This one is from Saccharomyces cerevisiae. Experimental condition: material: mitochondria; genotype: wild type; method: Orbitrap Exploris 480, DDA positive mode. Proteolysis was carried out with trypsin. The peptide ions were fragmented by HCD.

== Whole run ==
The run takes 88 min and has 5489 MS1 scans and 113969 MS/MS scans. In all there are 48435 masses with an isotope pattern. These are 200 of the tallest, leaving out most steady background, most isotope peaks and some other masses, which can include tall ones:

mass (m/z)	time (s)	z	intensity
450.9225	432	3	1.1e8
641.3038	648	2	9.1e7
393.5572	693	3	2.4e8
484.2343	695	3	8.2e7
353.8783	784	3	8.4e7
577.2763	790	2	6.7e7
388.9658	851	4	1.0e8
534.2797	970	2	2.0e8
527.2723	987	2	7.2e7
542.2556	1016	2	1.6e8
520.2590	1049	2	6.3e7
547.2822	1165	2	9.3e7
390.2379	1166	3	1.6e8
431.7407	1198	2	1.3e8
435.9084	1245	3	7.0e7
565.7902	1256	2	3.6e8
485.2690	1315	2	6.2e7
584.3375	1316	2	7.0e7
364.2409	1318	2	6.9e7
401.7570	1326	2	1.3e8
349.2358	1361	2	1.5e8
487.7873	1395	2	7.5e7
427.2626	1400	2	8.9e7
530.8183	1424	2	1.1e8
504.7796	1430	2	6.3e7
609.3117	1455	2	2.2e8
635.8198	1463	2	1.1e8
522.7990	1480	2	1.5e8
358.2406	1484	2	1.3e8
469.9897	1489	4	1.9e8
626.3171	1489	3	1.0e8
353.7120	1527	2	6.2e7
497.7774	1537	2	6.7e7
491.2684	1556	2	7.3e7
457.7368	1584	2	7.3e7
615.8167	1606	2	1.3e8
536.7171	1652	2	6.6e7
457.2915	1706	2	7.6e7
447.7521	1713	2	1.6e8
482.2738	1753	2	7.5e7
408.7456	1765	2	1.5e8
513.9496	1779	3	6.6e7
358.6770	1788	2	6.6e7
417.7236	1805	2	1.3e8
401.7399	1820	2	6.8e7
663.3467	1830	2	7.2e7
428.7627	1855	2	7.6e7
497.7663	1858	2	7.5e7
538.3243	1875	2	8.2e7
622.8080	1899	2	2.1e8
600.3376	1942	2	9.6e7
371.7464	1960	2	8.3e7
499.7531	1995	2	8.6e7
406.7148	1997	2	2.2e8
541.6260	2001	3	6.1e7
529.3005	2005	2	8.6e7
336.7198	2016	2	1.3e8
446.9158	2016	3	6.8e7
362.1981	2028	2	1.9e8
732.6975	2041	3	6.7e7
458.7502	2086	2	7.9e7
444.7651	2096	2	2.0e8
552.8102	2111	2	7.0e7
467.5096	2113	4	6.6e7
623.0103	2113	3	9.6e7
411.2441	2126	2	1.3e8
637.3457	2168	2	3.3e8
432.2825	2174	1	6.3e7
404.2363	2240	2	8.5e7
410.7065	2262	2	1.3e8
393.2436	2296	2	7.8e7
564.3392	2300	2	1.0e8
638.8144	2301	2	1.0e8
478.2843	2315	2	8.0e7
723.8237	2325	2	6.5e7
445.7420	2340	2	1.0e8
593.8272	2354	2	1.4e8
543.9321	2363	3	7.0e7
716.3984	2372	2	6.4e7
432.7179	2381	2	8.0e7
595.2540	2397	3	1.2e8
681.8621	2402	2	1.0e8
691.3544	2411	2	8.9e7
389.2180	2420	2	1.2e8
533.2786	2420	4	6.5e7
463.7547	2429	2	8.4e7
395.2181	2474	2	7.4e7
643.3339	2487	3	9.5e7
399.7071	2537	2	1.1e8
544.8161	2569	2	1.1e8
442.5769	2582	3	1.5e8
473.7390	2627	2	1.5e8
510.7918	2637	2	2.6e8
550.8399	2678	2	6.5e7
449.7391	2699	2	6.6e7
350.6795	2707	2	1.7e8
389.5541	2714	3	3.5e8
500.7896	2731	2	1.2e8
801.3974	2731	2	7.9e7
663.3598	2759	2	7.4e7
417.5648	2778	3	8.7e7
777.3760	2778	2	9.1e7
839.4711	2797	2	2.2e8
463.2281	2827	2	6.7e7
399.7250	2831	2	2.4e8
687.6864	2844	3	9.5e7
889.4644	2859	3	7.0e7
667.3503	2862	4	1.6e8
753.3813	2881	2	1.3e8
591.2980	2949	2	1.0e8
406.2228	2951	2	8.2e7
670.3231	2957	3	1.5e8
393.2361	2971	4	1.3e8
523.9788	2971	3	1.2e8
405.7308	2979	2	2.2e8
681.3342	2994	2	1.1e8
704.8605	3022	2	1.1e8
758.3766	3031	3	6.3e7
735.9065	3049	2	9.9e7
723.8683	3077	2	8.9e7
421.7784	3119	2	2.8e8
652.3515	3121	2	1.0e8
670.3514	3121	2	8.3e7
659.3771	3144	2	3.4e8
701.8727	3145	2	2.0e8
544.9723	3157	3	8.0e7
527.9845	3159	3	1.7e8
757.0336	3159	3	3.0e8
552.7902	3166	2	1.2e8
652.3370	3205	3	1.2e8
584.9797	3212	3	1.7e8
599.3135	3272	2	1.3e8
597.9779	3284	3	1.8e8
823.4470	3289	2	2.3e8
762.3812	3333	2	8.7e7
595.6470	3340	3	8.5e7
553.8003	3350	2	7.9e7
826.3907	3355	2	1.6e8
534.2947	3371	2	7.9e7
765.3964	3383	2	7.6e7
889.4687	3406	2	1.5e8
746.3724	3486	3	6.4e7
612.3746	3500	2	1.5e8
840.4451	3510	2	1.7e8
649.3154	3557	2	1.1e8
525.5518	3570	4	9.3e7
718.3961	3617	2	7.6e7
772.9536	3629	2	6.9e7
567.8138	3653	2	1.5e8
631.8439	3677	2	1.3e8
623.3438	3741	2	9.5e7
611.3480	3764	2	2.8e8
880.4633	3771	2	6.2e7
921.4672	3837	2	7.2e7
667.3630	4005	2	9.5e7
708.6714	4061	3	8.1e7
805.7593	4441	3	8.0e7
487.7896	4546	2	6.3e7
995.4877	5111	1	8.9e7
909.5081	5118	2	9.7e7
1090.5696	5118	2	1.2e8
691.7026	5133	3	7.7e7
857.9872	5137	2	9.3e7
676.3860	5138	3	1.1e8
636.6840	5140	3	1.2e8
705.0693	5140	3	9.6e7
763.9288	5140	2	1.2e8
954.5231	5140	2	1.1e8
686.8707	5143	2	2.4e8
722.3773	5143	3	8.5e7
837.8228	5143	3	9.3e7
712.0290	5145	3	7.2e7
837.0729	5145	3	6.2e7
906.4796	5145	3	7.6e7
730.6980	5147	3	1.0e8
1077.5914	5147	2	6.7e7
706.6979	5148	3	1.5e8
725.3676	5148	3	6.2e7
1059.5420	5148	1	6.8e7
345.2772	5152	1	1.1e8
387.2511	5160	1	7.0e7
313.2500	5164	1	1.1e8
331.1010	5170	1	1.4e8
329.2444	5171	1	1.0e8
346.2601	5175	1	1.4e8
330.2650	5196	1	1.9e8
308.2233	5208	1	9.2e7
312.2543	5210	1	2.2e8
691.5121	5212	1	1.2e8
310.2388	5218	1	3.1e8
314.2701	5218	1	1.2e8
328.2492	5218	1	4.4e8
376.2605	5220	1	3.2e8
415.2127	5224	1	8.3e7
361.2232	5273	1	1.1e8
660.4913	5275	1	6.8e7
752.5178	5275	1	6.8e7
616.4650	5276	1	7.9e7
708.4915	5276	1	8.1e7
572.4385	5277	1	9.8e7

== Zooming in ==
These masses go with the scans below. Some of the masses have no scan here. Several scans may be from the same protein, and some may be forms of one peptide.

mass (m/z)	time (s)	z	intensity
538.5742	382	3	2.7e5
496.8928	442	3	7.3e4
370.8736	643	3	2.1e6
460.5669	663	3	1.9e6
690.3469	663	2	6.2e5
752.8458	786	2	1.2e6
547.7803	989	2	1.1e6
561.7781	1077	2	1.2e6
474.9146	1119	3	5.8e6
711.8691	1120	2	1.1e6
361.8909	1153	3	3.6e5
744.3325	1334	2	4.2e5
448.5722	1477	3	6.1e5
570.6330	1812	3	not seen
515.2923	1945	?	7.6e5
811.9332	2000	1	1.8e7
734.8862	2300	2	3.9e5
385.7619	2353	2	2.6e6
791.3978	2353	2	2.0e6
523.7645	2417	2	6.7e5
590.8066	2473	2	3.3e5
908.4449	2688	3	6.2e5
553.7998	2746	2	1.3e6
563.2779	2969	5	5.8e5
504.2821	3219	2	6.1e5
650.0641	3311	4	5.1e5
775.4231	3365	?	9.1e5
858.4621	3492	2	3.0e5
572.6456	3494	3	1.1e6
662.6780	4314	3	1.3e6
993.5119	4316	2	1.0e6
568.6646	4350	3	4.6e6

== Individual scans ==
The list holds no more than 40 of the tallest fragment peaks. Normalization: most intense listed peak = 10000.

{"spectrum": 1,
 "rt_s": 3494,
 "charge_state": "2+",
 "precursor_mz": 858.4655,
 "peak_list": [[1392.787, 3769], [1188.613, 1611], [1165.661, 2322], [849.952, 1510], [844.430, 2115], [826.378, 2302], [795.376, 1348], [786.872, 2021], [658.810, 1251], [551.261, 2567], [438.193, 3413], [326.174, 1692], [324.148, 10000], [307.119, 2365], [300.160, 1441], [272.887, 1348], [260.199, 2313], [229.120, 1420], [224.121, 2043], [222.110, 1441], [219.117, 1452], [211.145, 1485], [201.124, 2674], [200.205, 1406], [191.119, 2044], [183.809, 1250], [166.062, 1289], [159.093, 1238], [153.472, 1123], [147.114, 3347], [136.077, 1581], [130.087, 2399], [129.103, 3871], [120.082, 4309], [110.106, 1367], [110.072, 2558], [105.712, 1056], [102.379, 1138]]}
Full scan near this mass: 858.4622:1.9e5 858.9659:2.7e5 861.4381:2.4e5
Interpretation: WHNITYTNAIEILK
Conf.: good, 90%
Other possibilities: none in contention
Peak labels:
110.072  immonium H
129.103  y1-H2O
130.087  y1-NH3
136.077  immonium Y
147.114  y1
159.093  immonium W
260.199  y2
324.148  b2
438.193  b3
551.261  b9^2
849.952  parent-NH3^2
1165.661  y10
1392.787  y12

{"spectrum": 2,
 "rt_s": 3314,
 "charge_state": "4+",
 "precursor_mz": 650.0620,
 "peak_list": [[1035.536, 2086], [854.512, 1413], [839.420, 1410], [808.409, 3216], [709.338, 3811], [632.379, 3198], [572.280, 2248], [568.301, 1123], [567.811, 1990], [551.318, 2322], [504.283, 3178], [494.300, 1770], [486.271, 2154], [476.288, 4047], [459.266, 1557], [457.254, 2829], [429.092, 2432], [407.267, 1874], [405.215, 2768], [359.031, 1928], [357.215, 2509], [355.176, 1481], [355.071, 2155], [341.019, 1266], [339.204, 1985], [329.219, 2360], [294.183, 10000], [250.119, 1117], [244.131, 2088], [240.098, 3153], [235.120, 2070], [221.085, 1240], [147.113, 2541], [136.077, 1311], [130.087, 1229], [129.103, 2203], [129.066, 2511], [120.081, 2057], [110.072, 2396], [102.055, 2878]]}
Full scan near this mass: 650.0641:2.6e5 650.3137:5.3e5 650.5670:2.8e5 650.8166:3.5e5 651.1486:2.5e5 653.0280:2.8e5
Interpretation: EQEDPHAIAEDDIVNIVHDAPNR
Conf.: good, 90%
Other possibilities: none in contention
Peak labels:
102.055  a1
110.072  immonium H
240.098  b2-H2O
355.176  y6^2
457.254  y4
567.811  y10^2
572.280  y5
709.338  y6
808.409  y7
839.420  y15^2
1035.536  y9

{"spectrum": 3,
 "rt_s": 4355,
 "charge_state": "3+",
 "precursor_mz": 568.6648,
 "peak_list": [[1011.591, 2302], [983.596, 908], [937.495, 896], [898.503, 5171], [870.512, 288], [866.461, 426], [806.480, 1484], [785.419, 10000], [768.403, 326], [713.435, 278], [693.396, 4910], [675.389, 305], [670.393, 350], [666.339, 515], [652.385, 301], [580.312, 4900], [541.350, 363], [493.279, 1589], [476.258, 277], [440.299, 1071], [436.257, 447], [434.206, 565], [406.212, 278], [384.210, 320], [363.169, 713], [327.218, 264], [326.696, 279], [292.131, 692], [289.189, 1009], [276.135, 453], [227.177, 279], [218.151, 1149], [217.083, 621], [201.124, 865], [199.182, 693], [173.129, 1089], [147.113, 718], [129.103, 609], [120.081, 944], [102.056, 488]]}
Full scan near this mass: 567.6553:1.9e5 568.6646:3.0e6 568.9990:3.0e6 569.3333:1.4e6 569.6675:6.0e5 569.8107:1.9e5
Interpretation: RGILETDLLLSGFAAK
Conf.: firm, 99%
Other possibilities: none in contention
Peak labels:
102.056  immonium E
120.081  immonium F
129.103  y1-H2O
147.113  y1
199.182  int(IL-CO)
201.124  y2-NH3
217.083  int(TD)
218.151  y2
227.177  int(IL)
276.135  int(GFA)
289.189  y3
292.131  int(SGF)
326.696  b6-H2O^2
327.218  b3
363.169  int(SGFA)
384.210  b7-H2O^2
436.257  y4
440.299  b4
476.258  y5-NH3
493.279  y5
580.312  y6
652.385  b6-H2O
670.393  b6
675.389  y7-H2O
693.396  y7
785.419  b7
806.480  y8
870.512  a8
898.503  b8
983.596  a9
1011.591  b9

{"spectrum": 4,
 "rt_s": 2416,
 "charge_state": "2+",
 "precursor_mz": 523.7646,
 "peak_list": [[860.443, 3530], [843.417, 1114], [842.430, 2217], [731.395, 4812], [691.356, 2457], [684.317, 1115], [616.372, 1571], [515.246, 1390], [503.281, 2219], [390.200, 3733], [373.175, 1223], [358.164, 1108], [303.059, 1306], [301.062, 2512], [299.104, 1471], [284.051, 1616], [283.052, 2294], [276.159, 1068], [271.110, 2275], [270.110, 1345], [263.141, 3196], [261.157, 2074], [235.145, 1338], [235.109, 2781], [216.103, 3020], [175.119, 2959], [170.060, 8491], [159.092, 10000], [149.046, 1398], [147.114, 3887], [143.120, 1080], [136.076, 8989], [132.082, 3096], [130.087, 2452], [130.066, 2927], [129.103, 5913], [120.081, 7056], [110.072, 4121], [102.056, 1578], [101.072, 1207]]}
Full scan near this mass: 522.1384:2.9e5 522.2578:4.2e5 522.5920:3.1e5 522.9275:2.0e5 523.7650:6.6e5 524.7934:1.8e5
Interpretation: WEDLINEK
Conf.: firm, 99%
Other possibilities: none in contention
Peak labels:
102.056  immonium E
129.103  y1-H2O
130.087  y1-NH3
147.114  y1
159.092  immonium W
276.159  y2
358.164  int(EDL)
373.175  y3-NH3
390.200  y3
503.281  y4
515.246  parent-NH3^2
616.372  y5
731.395  y6
842.430  y7-H2O
843.417  y7-NH3
860.443  y7

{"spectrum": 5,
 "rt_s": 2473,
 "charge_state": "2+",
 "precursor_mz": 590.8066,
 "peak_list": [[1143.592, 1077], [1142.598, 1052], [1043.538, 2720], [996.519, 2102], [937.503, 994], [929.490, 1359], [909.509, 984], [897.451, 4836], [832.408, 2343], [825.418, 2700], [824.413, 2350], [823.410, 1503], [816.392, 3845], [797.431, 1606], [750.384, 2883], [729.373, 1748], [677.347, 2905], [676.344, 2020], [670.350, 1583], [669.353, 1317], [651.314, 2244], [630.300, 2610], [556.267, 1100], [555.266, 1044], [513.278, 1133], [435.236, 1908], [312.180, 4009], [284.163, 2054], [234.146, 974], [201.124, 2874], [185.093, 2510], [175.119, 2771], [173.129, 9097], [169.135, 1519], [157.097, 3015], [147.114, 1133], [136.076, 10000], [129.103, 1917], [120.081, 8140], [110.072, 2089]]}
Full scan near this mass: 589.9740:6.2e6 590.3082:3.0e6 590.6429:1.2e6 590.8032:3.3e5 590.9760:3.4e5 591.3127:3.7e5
Interpretation: SPVFVTDYPR
Conf.: firm, 99%
Other possibilities: none in contention
Peak labels:
120.081  immonium F
136.076  immonium Y
157.097  a2
173.129  int(VT-CO)
175.119  y1
185.093  b2
201.124  int(VT)
284.163  b3
435.236  y3
651.314  y5
750.384  y6
897.451  y7
996.519  y8

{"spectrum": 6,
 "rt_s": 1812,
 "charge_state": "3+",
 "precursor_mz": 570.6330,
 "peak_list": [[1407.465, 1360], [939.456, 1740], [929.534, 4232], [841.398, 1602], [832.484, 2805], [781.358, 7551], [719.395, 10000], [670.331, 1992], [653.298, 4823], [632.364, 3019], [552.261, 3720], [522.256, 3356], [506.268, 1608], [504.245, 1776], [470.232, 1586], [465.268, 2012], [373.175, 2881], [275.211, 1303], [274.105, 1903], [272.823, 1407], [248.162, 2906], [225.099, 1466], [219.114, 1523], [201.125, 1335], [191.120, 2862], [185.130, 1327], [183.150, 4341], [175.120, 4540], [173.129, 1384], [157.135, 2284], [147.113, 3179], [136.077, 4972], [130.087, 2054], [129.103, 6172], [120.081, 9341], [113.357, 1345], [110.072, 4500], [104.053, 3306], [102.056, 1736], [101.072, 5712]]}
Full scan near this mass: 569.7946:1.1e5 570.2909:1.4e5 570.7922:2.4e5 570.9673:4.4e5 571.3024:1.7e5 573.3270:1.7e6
Interpretation: KYETMQPLSGEVVTK
Conf.: firm, 99%
Other possibilities: none in contention
Peak labels:
101.072  immonium Q
102.056  immonium E
104.053  immonium M
129.103  y1-H2O
130.087  y1-NH3
136.077  immonium Y
147.113  y1
173.129  int(LS-CO)
201.125  int(LS)
248.162  y2
274.105  int(SGE)
373.175  int(SGEV)
465.268  y9^2
504.245  b4-H2O
522.256  b4
632.364  y6
653.298  b5
719.395  y7
781.358  b6
832.484  y8
929.534  y9

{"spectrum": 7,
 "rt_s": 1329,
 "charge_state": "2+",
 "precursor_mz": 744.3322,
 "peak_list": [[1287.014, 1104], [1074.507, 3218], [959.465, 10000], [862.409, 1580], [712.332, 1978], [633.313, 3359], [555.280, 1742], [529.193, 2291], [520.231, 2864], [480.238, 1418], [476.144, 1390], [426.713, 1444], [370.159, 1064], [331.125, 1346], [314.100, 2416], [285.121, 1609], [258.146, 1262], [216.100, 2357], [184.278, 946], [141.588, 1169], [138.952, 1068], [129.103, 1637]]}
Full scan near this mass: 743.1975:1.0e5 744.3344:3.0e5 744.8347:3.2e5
Interpretation: (-17.03)-QSSQDPTQLDEEK
Conf.: good, 90%
Other possibilities: none in contention
Peak labels:
129.103  y1-H2O
216.100  int(SQ)
258.146  y2-H2O
331.125  int(SQD)
480.238  y8^2
520.231  y4
529.193  b5
555.280  int(PTQLD)
633.313  y5
862.409  y7
959.465  y8
1074.507  y9

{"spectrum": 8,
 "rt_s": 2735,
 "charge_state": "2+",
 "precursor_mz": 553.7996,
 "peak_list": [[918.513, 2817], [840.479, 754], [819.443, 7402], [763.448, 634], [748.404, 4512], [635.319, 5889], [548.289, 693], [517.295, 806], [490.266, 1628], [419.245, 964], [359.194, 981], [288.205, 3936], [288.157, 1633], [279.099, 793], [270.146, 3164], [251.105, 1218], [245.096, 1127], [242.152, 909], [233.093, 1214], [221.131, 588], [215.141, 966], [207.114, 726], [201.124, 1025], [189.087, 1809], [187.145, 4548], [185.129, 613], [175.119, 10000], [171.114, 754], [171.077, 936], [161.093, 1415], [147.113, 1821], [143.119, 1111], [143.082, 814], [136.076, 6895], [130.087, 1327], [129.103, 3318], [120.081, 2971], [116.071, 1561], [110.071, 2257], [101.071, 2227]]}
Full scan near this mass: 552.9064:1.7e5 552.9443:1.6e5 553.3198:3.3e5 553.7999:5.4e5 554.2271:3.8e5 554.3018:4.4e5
Interpretation: STVAISEIMR
Conf.: firm, 99%
Other possibilities: none in contention
Peak labels:
143.119  int(VA-CO)
161.093  a2
171.077  b2-H2O
171.114  int(VA)
175.119  y1
185.129  int(AI)
189.087  b2
201.124  int(TV)
270.146  b3-H2O
288.157  b3
359.194  b4
419.245  y3
548.289  y4
635.319  y5
748.404  y6
819.443  y7
918.513  y8

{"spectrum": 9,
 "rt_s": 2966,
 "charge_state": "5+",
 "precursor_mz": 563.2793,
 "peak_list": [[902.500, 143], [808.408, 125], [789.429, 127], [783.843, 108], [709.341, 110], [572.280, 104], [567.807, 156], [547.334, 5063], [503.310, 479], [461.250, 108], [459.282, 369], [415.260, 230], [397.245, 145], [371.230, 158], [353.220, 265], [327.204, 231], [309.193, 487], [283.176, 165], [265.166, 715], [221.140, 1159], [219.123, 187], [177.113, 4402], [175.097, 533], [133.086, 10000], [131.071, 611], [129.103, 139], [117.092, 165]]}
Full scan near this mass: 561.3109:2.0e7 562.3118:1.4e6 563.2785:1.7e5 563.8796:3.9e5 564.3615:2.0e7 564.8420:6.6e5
Compared with scan 2, this peptide measures about 215.14 Da heavier. The peaks in common include that scan's y5, y6, y7 and y10^2.
Interpretation: SKEQEDPHAIAEDDIVNIVHDAPNR
Conf.: tentative, 60%
Other possibilities: something else (tentative, 40%)
Peak labels:
461.250  y8^2
567.807  y10^2
572.280  y5
709.341  y6
808.408  y7

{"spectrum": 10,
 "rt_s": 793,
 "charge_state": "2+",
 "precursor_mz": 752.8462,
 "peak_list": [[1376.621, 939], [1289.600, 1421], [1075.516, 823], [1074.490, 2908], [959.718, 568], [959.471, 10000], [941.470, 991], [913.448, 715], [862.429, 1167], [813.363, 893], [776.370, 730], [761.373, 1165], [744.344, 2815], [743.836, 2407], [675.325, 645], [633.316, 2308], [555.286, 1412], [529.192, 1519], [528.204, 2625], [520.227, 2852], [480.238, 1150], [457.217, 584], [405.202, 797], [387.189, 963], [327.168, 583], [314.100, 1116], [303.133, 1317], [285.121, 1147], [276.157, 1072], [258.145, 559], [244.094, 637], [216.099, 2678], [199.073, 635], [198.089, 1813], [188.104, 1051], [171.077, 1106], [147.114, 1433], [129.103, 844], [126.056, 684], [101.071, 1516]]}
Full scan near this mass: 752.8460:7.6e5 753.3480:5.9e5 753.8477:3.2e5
Against scan 7, this peptide measures about 17.03 Da heavier. Recurring here: that scan's y4, y5, y7, y8, y8^2 and y9.
Interpretation: QSSQDPTQLDEEK
Conf.: firm, 99%
Other possibilities: none in contention
Peak labels:
101.071  a1
129.103  y1-H2O
147.114  y1
188.104  a2
198.089  b2-H2O
199.073  b2-NH3
216.099  b2
244.094  int(QD)
258.145  y2-H2O
276.157  y2
285.121  b3-H2O
303.133  b3
327.168  int(PTQ)
387.189  y3-H2O
405.202  y3
480.238  y8^2
520.227  y4
528.204  b5-H2O
529.192  b5-NH3
633.316  y5
743.836  parent-H2O^2
744.344  y6-NH3
761.373  y6
862.429  y7
941.470  y8-H2O
959.471  y8
1074.490  y9
1289.600  y11
1376.621  y12

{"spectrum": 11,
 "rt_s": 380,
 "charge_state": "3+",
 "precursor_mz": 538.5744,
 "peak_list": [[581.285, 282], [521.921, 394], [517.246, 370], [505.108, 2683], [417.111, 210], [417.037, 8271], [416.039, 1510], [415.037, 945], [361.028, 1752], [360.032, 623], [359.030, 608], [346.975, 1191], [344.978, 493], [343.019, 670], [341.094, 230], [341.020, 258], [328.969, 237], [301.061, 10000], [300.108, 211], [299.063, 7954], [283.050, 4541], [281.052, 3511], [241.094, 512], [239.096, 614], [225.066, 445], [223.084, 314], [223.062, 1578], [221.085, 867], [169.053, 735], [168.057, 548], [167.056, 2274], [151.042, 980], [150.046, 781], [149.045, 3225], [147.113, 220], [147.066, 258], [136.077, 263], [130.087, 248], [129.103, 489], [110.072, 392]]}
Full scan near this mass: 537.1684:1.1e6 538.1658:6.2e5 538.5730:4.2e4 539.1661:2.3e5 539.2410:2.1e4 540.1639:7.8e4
Interpretation: RYFNM(+15.99)SEHEEQK
Conf.: tentative, 60%
Other possibilities: something else (tentative, 40%)
Peak labels:
110.072  immonium H
129.103  y1-H2O
130.087  y1-NH3
136.077  immonium Y
147.113  y1
581.285  b4

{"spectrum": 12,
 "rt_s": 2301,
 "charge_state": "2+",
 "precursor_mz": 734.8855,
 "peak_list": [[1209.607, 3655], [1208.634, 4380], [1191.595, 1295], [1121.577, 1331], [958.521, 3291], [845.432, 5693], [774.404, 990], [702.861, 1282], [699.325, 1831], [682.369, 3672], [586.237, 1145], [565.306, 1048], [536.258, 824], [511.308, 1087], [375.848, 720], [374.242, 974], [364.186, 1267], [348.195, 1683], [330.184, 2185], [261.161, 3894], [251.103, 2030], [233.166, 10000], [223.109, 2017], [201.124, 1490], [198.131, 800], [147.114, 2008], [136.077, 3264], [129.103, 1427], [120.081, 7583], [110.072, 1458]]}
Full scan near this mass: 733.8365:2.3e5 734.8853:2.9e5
Interpretation: FISYLYGNHNIK
Conf.: firm, 99%
Other possibilities: none in contention
Peak labels:
110.072  immonium H
120.081  immonium F
129.103  y1-H2O
136.077  immonium Y
147.114  y1
201.124  int(IS)
223.109  int(SY-CO)
233.166  a2
251.103  int(SY)
261.161  b2
330.184  b3-H2O
348.195  b3
364.186  int(ISY)
374.242  y3
511.308  y4
682.369  y6
845.432  y7
958.521  y8
1121.577  y9
1191.595  y10-NH3

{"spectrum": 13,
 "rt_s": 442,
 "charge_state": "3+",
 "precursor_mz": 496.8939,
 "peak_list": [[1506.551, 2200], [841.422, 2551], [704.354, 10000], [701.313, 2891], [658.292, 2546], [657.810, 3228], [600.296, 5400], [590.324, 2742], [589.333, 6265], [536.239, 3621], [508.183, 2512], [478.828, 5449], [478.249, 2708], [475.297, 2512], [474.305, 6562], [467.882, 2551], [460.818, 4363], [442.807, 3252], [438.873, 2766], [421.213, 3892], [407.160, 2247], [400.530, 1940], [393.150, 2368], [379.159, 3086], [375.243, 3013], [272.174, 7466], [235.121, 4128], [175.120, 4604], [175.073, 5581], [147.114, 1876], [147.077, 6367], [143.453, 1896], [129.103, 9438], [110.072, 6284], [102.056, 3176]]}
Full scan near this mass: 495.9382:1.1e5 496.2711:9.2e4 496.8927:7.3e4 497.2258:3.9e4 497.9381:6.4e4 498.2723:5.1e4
Interpretation: SSDKDDHDDVVTR
Conf.: firm, 99%
Other possibilities: none in contention
Peak labels:
110.072  immonium H
147.077  a2
175.073  b2
175.120  y1
393.150  b7^2
400.530  y10^3
421.213  y7^2
438.873  y11^3
467.882  y12^3
474.305  y4
508.183  b9^2
536.239  y9^2
589.333  y5
600.296  y10^2
657.810  y11^2
701.313  y12^2
704.354  y6
841.422  y7

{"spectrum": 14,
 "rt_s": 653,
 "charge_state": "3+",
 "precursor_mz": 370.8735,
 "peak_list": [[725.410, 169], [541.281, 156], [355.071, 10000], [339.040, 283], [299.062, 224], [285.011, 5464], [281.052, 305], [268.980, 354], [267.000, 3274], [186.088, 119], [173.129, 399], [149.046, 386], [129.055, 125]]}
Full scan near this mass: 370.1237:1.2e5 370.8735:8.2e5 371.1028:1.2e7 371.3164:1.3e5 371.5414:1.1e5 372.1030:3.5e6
Interpretation: SIGQAITHQR
Conf.: tentative, 60%
Other possibilities: something else (tentative, 40%)
Peak labels:
173.129  a2
541.281  y4
725.410  y6

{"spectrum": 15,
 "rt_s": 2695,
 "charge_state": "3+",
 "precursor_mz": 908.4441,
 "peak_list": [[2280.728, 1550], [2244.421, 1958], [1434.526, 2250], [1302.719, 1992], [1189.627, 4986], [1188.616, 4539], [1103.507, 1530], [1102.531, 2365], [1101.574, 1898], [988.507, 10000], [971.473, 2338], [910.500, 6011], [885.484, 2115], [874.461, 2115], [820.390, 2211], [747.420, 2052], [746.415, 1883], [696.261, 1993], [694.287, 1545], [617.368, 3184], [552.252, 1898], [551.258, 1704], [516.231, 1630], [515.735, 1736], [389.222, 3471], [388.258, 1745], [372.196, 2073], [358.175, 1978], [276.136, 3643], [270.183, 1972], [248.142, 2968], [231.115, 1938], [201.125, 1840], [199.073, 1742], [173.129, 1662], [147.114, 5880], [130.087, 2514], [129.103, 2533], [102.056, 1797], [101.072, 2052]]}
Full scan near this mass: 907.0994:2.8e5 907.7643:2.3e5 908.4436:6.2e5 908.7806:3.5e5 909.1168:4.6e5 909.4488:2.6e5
Interpretation: QFISSQENNASSELSINQETQQIK
Conf.: good, 90%
Other possibilities: none in contention
Peak labels:
101.072  a1
102.056  immonium E
129.103  y1-H2O
130.087  y1-NH3
147.114  y1
173.129  int(IS-CO)
201.125  int(IS)
248.142  a2
276.136  b2
358.175  int(TQQ)
372.196  b3-NH3
388.258  y3
389.222  b3
617.368  y5
746.415  y6
820.390  b7
874.461  y7
971.473  y8-NH3
988.507  y8
1101.574  y9
1188.616  y10
1189.627  y10 M+1

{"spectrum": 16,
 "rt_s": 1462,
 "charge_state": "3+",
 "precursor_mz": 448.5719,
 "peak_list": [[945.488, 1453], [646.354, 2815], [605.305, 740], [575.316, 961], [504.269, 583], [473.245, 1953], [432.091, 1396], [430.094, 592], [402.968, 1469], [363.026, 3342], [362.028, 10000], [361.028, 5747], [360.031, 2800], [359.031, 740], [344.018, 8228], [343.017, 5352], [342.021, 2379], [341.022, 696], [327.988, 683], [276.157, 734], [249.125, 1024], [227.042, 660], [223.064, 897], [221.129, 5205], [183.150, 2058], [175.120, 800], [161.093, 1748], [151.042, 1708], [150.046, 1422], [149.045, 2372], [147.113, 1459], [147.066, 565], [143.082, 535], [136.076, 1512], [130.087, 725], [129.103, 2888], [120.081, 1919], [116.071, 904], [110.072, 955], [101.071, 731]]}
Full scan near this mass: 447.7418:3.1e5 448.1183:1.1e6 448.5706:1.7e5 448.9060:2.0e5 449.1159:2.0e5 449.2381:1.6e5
Interpretation: TSPLPDKWANSK
Conf.: good, 90%
Other possibilities: none in contention
Peak labels:
129.103  y1-H2O
130.087  y1-NH3
147.113  y1
161.093  a2
473.245  y8^2
605.305  y5
945.488  y8

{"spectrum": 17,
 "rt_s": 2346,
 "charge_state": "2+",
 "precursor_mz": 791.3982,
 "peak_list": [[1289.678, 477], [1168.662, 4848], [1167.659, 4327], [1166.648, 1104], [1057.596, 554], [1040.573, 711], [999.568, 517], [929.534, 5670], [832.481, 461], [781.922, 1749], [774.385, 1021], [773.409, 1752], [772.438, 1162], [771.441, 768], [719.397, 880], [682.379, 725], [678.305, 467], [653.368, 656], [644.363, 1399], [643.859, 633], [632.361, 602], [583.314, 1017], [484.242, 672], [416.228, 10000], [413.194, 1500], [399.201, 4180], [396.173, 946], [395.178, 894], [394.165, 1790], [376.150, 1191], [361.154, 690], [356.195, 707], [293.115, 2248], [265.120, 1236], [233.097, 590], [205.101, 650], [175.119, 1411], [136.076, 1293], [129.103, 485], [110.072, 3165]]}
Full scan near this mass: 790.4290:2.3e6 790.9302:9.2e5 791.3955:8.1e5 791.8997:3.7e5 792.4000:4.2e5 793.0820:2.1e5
Against scan 6, the neutral mass is about 128.10 Da lighter. Shared peaks include scan 6's y6, y7, y8 and y9. Moved by the same mass: that scan's b4 to 394.165 (b3 here).
Interpretation: YETMQPLSGEVVTK
Conf.: firm, 99%
Other possibilities: none in contention
Peak labels:
129.103  y1-H2O
136.076  immonium Y
265.120  a2
293.115  b2
361.154  int(TMQ)
376.150  b3-H2O
394.165  b3
484.242  int(PLSGE)
583.314  int(PLSGEV)
632.361  y6
719.397  y7
832.481  y8
929.534  y9
1040.573  y10-NH3
1057.596  y10
1289.678  y12

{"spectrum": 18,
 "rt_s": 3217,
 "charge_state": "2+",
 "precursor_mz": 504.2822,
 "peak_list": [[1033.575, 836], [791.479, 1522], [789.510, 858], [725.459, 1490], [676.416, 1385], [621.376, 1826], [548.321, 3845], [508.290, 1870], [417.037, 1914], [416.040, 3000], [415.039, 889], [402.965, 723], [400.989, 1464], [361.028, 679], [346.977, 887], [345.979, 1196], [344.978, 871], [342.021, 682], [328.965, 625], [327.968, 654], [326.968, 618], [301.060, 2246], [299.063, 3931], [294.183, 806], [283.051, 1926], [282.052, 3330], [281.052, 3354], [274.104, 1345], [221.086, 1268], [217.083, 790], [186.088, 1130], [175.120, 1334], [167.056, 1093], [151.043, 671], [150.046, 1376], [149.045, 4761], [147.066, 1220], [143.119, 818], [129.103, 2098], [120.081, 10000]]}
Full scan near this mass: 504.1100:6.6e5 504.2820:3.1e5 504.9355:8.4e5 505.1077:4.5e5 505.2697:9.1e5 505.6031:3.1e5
Interpretation: TDGLLGLYR
Conf.: good, 90%
Other possibilities: none in contention
Peak labels:
175.120  y1
217.083  b2
274.104  b3
508.290  y4
621.376  y5
791.479  y7

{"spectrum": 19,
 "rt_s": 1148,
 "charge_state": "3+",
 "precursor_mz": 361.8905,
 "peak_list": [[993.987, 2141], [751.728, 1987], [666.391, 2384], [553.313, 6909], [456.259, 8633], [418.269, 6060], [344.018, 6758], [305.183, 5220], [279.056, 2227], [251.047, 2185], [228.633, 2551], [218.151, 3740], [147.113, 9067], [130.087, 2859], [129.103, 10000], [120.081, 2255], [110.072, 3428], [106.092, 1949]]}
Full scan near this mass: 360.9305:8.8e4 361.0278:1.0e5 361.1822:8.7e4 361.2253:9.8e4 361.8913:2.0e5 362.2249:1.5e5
Interpretation: LRADPIISAK
Conf.: firm, 99%
Other possibilities: none in contention
Peak labels:
129.103  y1-H2O
130.087  y1-NH3
147.113  y1
218.151  y2
228.633  b4^2
305.183  y3
418.269  y4
456.259  b4
553.313  b5
666.391  b6

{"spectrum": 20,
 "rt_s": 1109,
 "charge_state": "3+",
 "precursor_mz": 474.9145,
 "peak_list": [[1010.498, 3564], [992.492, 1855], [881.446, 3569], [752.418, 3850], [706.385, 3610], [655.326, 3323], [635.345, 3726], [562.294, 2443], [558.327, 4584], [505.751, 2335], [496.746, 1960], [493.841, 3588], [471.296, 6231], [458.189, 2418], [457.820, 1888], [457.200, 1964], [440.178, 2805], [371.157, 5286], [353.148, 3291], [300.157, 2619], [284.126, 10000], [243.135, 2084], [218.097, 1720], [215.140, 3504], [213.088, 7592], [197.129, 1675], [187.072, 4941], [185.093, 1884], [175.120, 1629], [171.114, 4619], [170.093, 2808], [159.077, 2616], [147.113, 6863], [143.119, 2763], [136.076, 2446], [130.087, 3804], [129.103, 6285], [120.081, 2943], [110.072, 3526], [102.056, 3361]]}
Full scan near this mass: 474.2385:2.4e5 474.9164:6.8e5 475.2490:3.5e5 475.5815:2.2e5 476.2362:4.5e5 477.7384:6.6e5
Interpretation: LGEIEEGHSPNIK
Conf.: firm, 99%
Other possibilities: none in contention
Peak labels:
102.056  immonium E
110.072  immonium H
129.103  y1-H2O
130.087  y1-NH3
143.119  a2
147.113  y1
159.077  int(GE-CO)
171.114  b2
185.093  int(SP)
187.072  int(GE)
215.140  int(EI-CO)
243.135  int(EI)
300.157  b3
471.296  y4
496.746  y9-H2O^2
505.751  y9^2
558.327  y5
562.294  y10^2
655.326  y12^2
881.446  y8
992.492  y9-H2O
1010.498  y9

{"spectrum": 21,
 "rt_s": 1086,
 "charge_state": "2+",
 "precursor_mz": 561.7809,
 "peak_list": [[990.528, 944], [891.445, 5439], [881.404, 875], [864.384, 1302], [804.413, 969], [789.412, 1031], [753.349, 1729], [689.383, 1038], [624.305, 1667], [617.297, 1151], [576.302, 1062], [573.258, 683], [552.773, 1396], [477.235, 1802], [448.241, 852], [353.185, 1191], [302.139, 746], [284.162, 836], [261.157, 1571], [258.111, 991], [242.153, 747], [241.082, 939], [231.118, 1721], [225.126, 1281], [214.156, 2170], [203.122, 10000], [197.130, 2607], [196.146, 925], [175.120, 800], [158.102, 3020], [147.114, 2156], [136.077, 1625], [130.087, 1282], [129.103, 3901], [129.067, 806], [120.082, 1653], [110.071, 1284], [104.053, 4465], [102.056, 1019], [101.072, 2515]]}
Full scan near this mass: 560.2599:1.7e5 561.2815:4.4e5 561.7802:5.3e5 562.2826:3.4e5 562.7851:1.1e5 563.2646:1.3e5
Interpretation: QLQEFSENK
Conf.: good, 90%
Other possibilities: none in contention
Peak labels:
101.072  a1
102.056  immonium E
120.082  immonium F
129.103  y1-H2O
130.087  y1-NH3
147.114  y1
214.156  a2
225.126  b2-NH3
242.153  b2
261.157  y2
353.185  b3-NH3
477.235  y4
552.773  parent-H2O^2
624.305  y5
753.349  y6
864.384  y7-NH3
881.404  y7

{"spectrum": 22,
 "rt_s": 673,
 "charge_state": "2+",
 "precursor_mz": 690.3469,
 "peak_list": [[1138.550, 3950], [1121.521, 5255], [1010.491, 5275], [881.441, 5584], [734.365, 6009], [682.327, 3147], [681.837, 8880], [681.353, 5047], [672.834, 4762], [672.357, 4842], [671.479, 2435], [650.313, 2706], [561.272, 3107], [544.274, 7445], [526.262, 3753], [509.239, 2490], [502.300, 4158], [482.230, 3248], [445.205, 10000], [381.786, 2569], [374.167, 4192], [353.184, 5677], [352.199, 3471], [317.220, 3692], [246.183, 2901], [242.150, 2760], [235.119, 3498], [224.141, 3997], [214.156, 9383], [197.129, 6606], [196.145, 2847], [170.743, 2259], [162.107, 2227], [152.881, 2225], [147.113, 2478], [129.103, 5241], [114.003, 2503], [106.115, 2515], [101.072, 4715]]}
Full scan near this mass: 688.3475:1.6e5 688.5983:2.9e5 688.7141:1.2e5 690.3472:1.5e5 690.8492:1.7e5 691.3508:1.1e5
Relative to scan 21, the neutral mass is about 257.13 Da heavier. Recurring here: scan 21's b2 and y1. Moved by the same mass: that scan's y4 to 734.365 (y6 here), y5 to 881.441 (y7 here), y6 to 1010.491 (y8 here), y7 to 1138.550 (y9 here).
Interpretation: QLQEFSENKEK
Conf.: firm, 99%
Other possibilities: none in contention
Peak labels:
101.072  a1
129.103  y1-H2O
147.113  y1
214.156  a2
224.141  b2-H2O
242.150  b2
352.199  b3-H2O
353.184  b3-NH3
482.230  b4-NH3
681.837  parent-NH3^2
734.365  y6
881.441  y7
1010.491  y8
1121.521  y9-NH3
1138.550  y9

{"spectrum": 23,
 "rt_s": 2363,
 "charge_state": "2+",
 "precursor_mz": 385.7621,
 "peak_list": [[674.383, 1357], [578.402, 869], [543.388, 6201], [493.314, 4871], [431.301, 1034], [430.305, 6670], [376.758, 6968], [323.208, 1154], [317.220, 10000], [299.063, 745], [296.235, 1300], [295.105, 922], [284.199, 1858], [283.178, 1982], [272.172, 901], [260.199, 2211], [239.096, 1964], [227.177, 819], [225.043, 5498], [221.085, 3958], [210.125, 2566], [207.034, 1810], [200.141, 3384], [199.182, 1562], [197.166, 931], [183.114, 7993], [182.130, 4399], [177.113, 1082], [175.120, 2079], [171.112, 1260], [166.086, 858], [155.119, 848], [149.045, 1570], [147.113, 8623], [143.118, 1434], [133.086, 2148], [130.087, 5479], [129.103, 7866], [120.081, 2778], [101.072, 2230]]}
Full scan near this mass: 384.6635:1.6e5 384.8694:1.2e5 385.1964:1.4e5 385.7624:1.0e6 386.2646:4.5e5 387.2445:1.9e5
Interpretation: QVLLGLK
Conf.: firm, 98%
Other possibilities: none in contention
Peak labels:
101.072  a1
129.103  y1-H2O
130.087  y1-NH3
143.118  int(LG-CO)
147.113  y1
171.112  int(LG)
199.182  int(LL-CO)
200.141  a2
210.125  b2-H2O
227.177  int(LL)
260.199  y2
284.199  int(LLG)
317.220  y3
323.208  b3-H2O
376.758  parent-H2O^2
430.305  y4
493.314  b5-H2O
543.388  y5

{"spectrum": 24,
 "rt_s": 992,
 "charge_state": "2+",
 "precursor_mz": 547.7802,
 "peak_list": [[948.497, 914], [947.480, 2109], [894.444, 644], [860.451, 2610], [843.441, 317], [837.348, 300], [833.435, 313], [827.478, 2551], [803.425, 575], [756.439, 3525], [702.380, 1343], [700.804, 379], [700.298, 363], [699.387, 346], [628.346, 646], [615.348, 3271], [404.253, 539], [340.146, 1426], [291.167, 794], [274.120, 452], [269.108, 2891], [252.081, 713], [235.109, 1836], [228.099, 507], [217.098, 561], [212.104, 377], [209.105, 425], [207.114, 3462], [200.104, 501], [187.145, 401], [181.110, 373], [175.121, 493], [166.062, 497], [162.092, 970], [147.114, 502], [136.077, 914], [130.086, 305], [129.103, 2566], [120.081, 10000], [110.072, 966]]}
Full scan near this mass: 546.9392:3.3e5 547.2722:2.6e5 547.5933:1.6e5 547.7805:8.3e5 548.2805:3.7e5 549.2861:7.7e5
Interpretation: FSGTSPNLGSK
Conf.: firm, 99%
Other possibilities: none in contention
Peak labels:
120.081  immonium F
129.103  y1-H2O
130.086  y1-NH3
147.114  y1
207.114  a2
212.104  int(PN)
217.098  b2-H2O
235.109  b2
274.120  b3-H2O
291.167  y3
404.253  y4
615.348  y6
702.380  y7
803.425  y8
860.451  y9
947.480  y10

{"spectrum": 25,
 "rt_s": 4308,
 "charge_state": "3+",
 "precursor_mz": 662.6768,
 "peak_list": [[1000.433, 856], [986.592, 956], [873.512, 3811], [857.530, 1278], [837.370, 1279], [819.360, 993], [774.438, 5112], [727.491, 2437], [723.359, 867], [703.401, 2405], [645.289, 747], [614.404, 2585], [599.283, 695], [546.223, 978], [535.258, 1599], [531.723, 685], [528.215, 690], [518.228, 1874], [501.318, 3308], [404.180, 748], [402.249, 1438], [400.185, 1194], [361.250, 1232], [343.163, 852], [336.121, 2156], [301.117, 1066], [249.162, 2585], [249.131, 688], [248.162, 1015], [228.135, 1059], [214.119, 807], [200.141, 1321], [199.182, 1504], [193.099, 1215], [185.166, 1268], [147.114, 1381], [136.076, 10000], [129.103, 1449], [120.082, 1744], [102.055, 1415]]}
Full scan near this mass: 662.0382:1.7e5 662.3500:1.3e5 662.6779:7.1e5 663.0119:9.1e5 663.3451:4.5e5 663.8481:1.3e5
Interpretation: LYSATDEGYLVANDLLTK
Conf.: good, 90%
Other possibilities: none in contention
Peak labels:
102.055  immonium E
129.103  y1-H2O
136.076  immonium Y
147.114  y1
248.162  y2
249.162  a2
301.117  int(AND)
343.163  int(NDL)
361.250  y3
400.185  int(VAND)
703.401  y6
774.438  y7
819.360  b8-H2O
837.370  b8
873.512  y8
986.592  y9
1000.433  b9
Another precursor seems to contribute: TNKQENLEAEVLLVAVGR [z=3] - y4 402.249, y5 501.318, y6 614.404, y7 727.491

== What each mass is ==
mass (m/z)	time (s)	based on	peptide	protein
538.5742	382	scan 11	RYFNM(+15.99)SEHEEQK (uncertain)	PET117, if the peptide is right
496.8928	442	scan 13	SSDKDDHDDVVTR	SDH5
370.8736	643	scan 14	SIGQAITHQR (uncertain)	AIM39, if the peptide is right
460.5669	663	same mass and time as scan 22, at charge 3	QLQEFSENKEK	SDH5
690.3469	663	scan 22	QLQEFSENKEK	SDH5
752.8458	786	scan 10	QSSQDPTQLDEEK	TOM71
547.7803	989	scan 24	FSGTSPNLGSK	FMP33
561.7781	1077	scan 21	QLQEFSENK	SDH5
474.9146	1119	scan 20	LGEIEEGHSPNIK	AIM39
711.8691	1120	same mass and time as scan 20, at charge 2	LGEIEEGHSPNIK	AIM39
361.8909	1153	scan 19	LRADPIISAK	TOM71
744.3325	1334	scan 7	(-17.03)-QSSQDPTQLDEEK	TOM71
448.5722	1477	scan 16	TSPLPDKWANSK	SDH5
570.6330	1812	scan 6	KYETMQPLSGEVVTK	PET117
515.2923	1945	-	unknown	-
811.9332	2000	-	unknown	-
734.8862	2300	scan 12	FISYLYGNHNIK	SLM5
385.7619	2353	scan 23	QVLLGLK	SAM35
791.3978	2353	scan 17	YETMQPLSGEVVTK	PET117
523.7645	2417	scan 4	WEDLINEK	SLM5
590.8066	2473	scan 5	SPVFVTDYPR	SLM5
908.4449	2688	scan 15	QFISSQENNASSELSINQETQQIK	SLM5
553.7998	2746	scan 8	STVAISEIMR	SAM35
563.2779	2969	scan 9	SKEQEDPHAIAEDDIVNIVHDAPNR (uncertain)	FMP33, if the peptide is right
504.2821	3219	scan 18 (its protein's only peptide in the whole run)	TDGLLGLYR	AAC1 (rests on one peptide)
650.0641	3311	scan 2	EQEDPHAIAEDDIVNIVHDAPNR	FMP33
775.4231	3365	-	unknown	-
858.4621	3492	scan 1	WHNITYTNAIEILK	SLM5
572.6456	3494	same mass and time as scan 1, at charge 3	WHNITYTNAIEILK	SLM5
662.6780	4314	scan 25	LYSATDEGYLVANDLLTK	TOM71
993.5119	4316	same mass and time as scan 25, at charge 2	LYSATDEGYLVANDLLTK	TOM71
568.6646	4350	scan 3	RGILETDLLLSGFAAK	SDH5

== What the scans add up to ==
- Scans 1, 4, 5, 12 and 15: 5 peptides of Asparagine--tRNA ligase, mitochondrial (SLM5, P25345). These scans cover residues 294-317, 320-341, 375-384 and 466-477 of its 492 residues.
- Scans 2 and 24: 2 peptides of Mitochondrial membrane protein FMP33 (FMP33, P46998). These scans cover residues 16-26 and 63-85 of its 180 residues. Scan 9 may belong here too.
- Scans 3, 13, 16, 21 and 22: 5 peptides of Succinate dehydrogenase assembly factor 2, mitochondrial (SDH5, Q08230). These scans cover residues 37-49, 76-91, 125-136 and 140-150 of its 162 residues.
- Scans 6 and 17: 2 peptides of Protein PET117, mitochondrial (PET117, Q02771). These scans cover residues 83-97 of its 107 residues. Scan 11 may belong here too.
- Scans 7, 10, 19 and 25: 3 peptides of Protein TOM71 (TOM71, P38825). These scans cover residues 305-322, 533-545 and 616-625 of its 639 residues.
- Scans 8 and 23: 2 peptides of Sorting assembly machinery 35 kDa subunit (SAM35, P14693). These scans cover residues 142-151 and 267-273 of its 329 residues.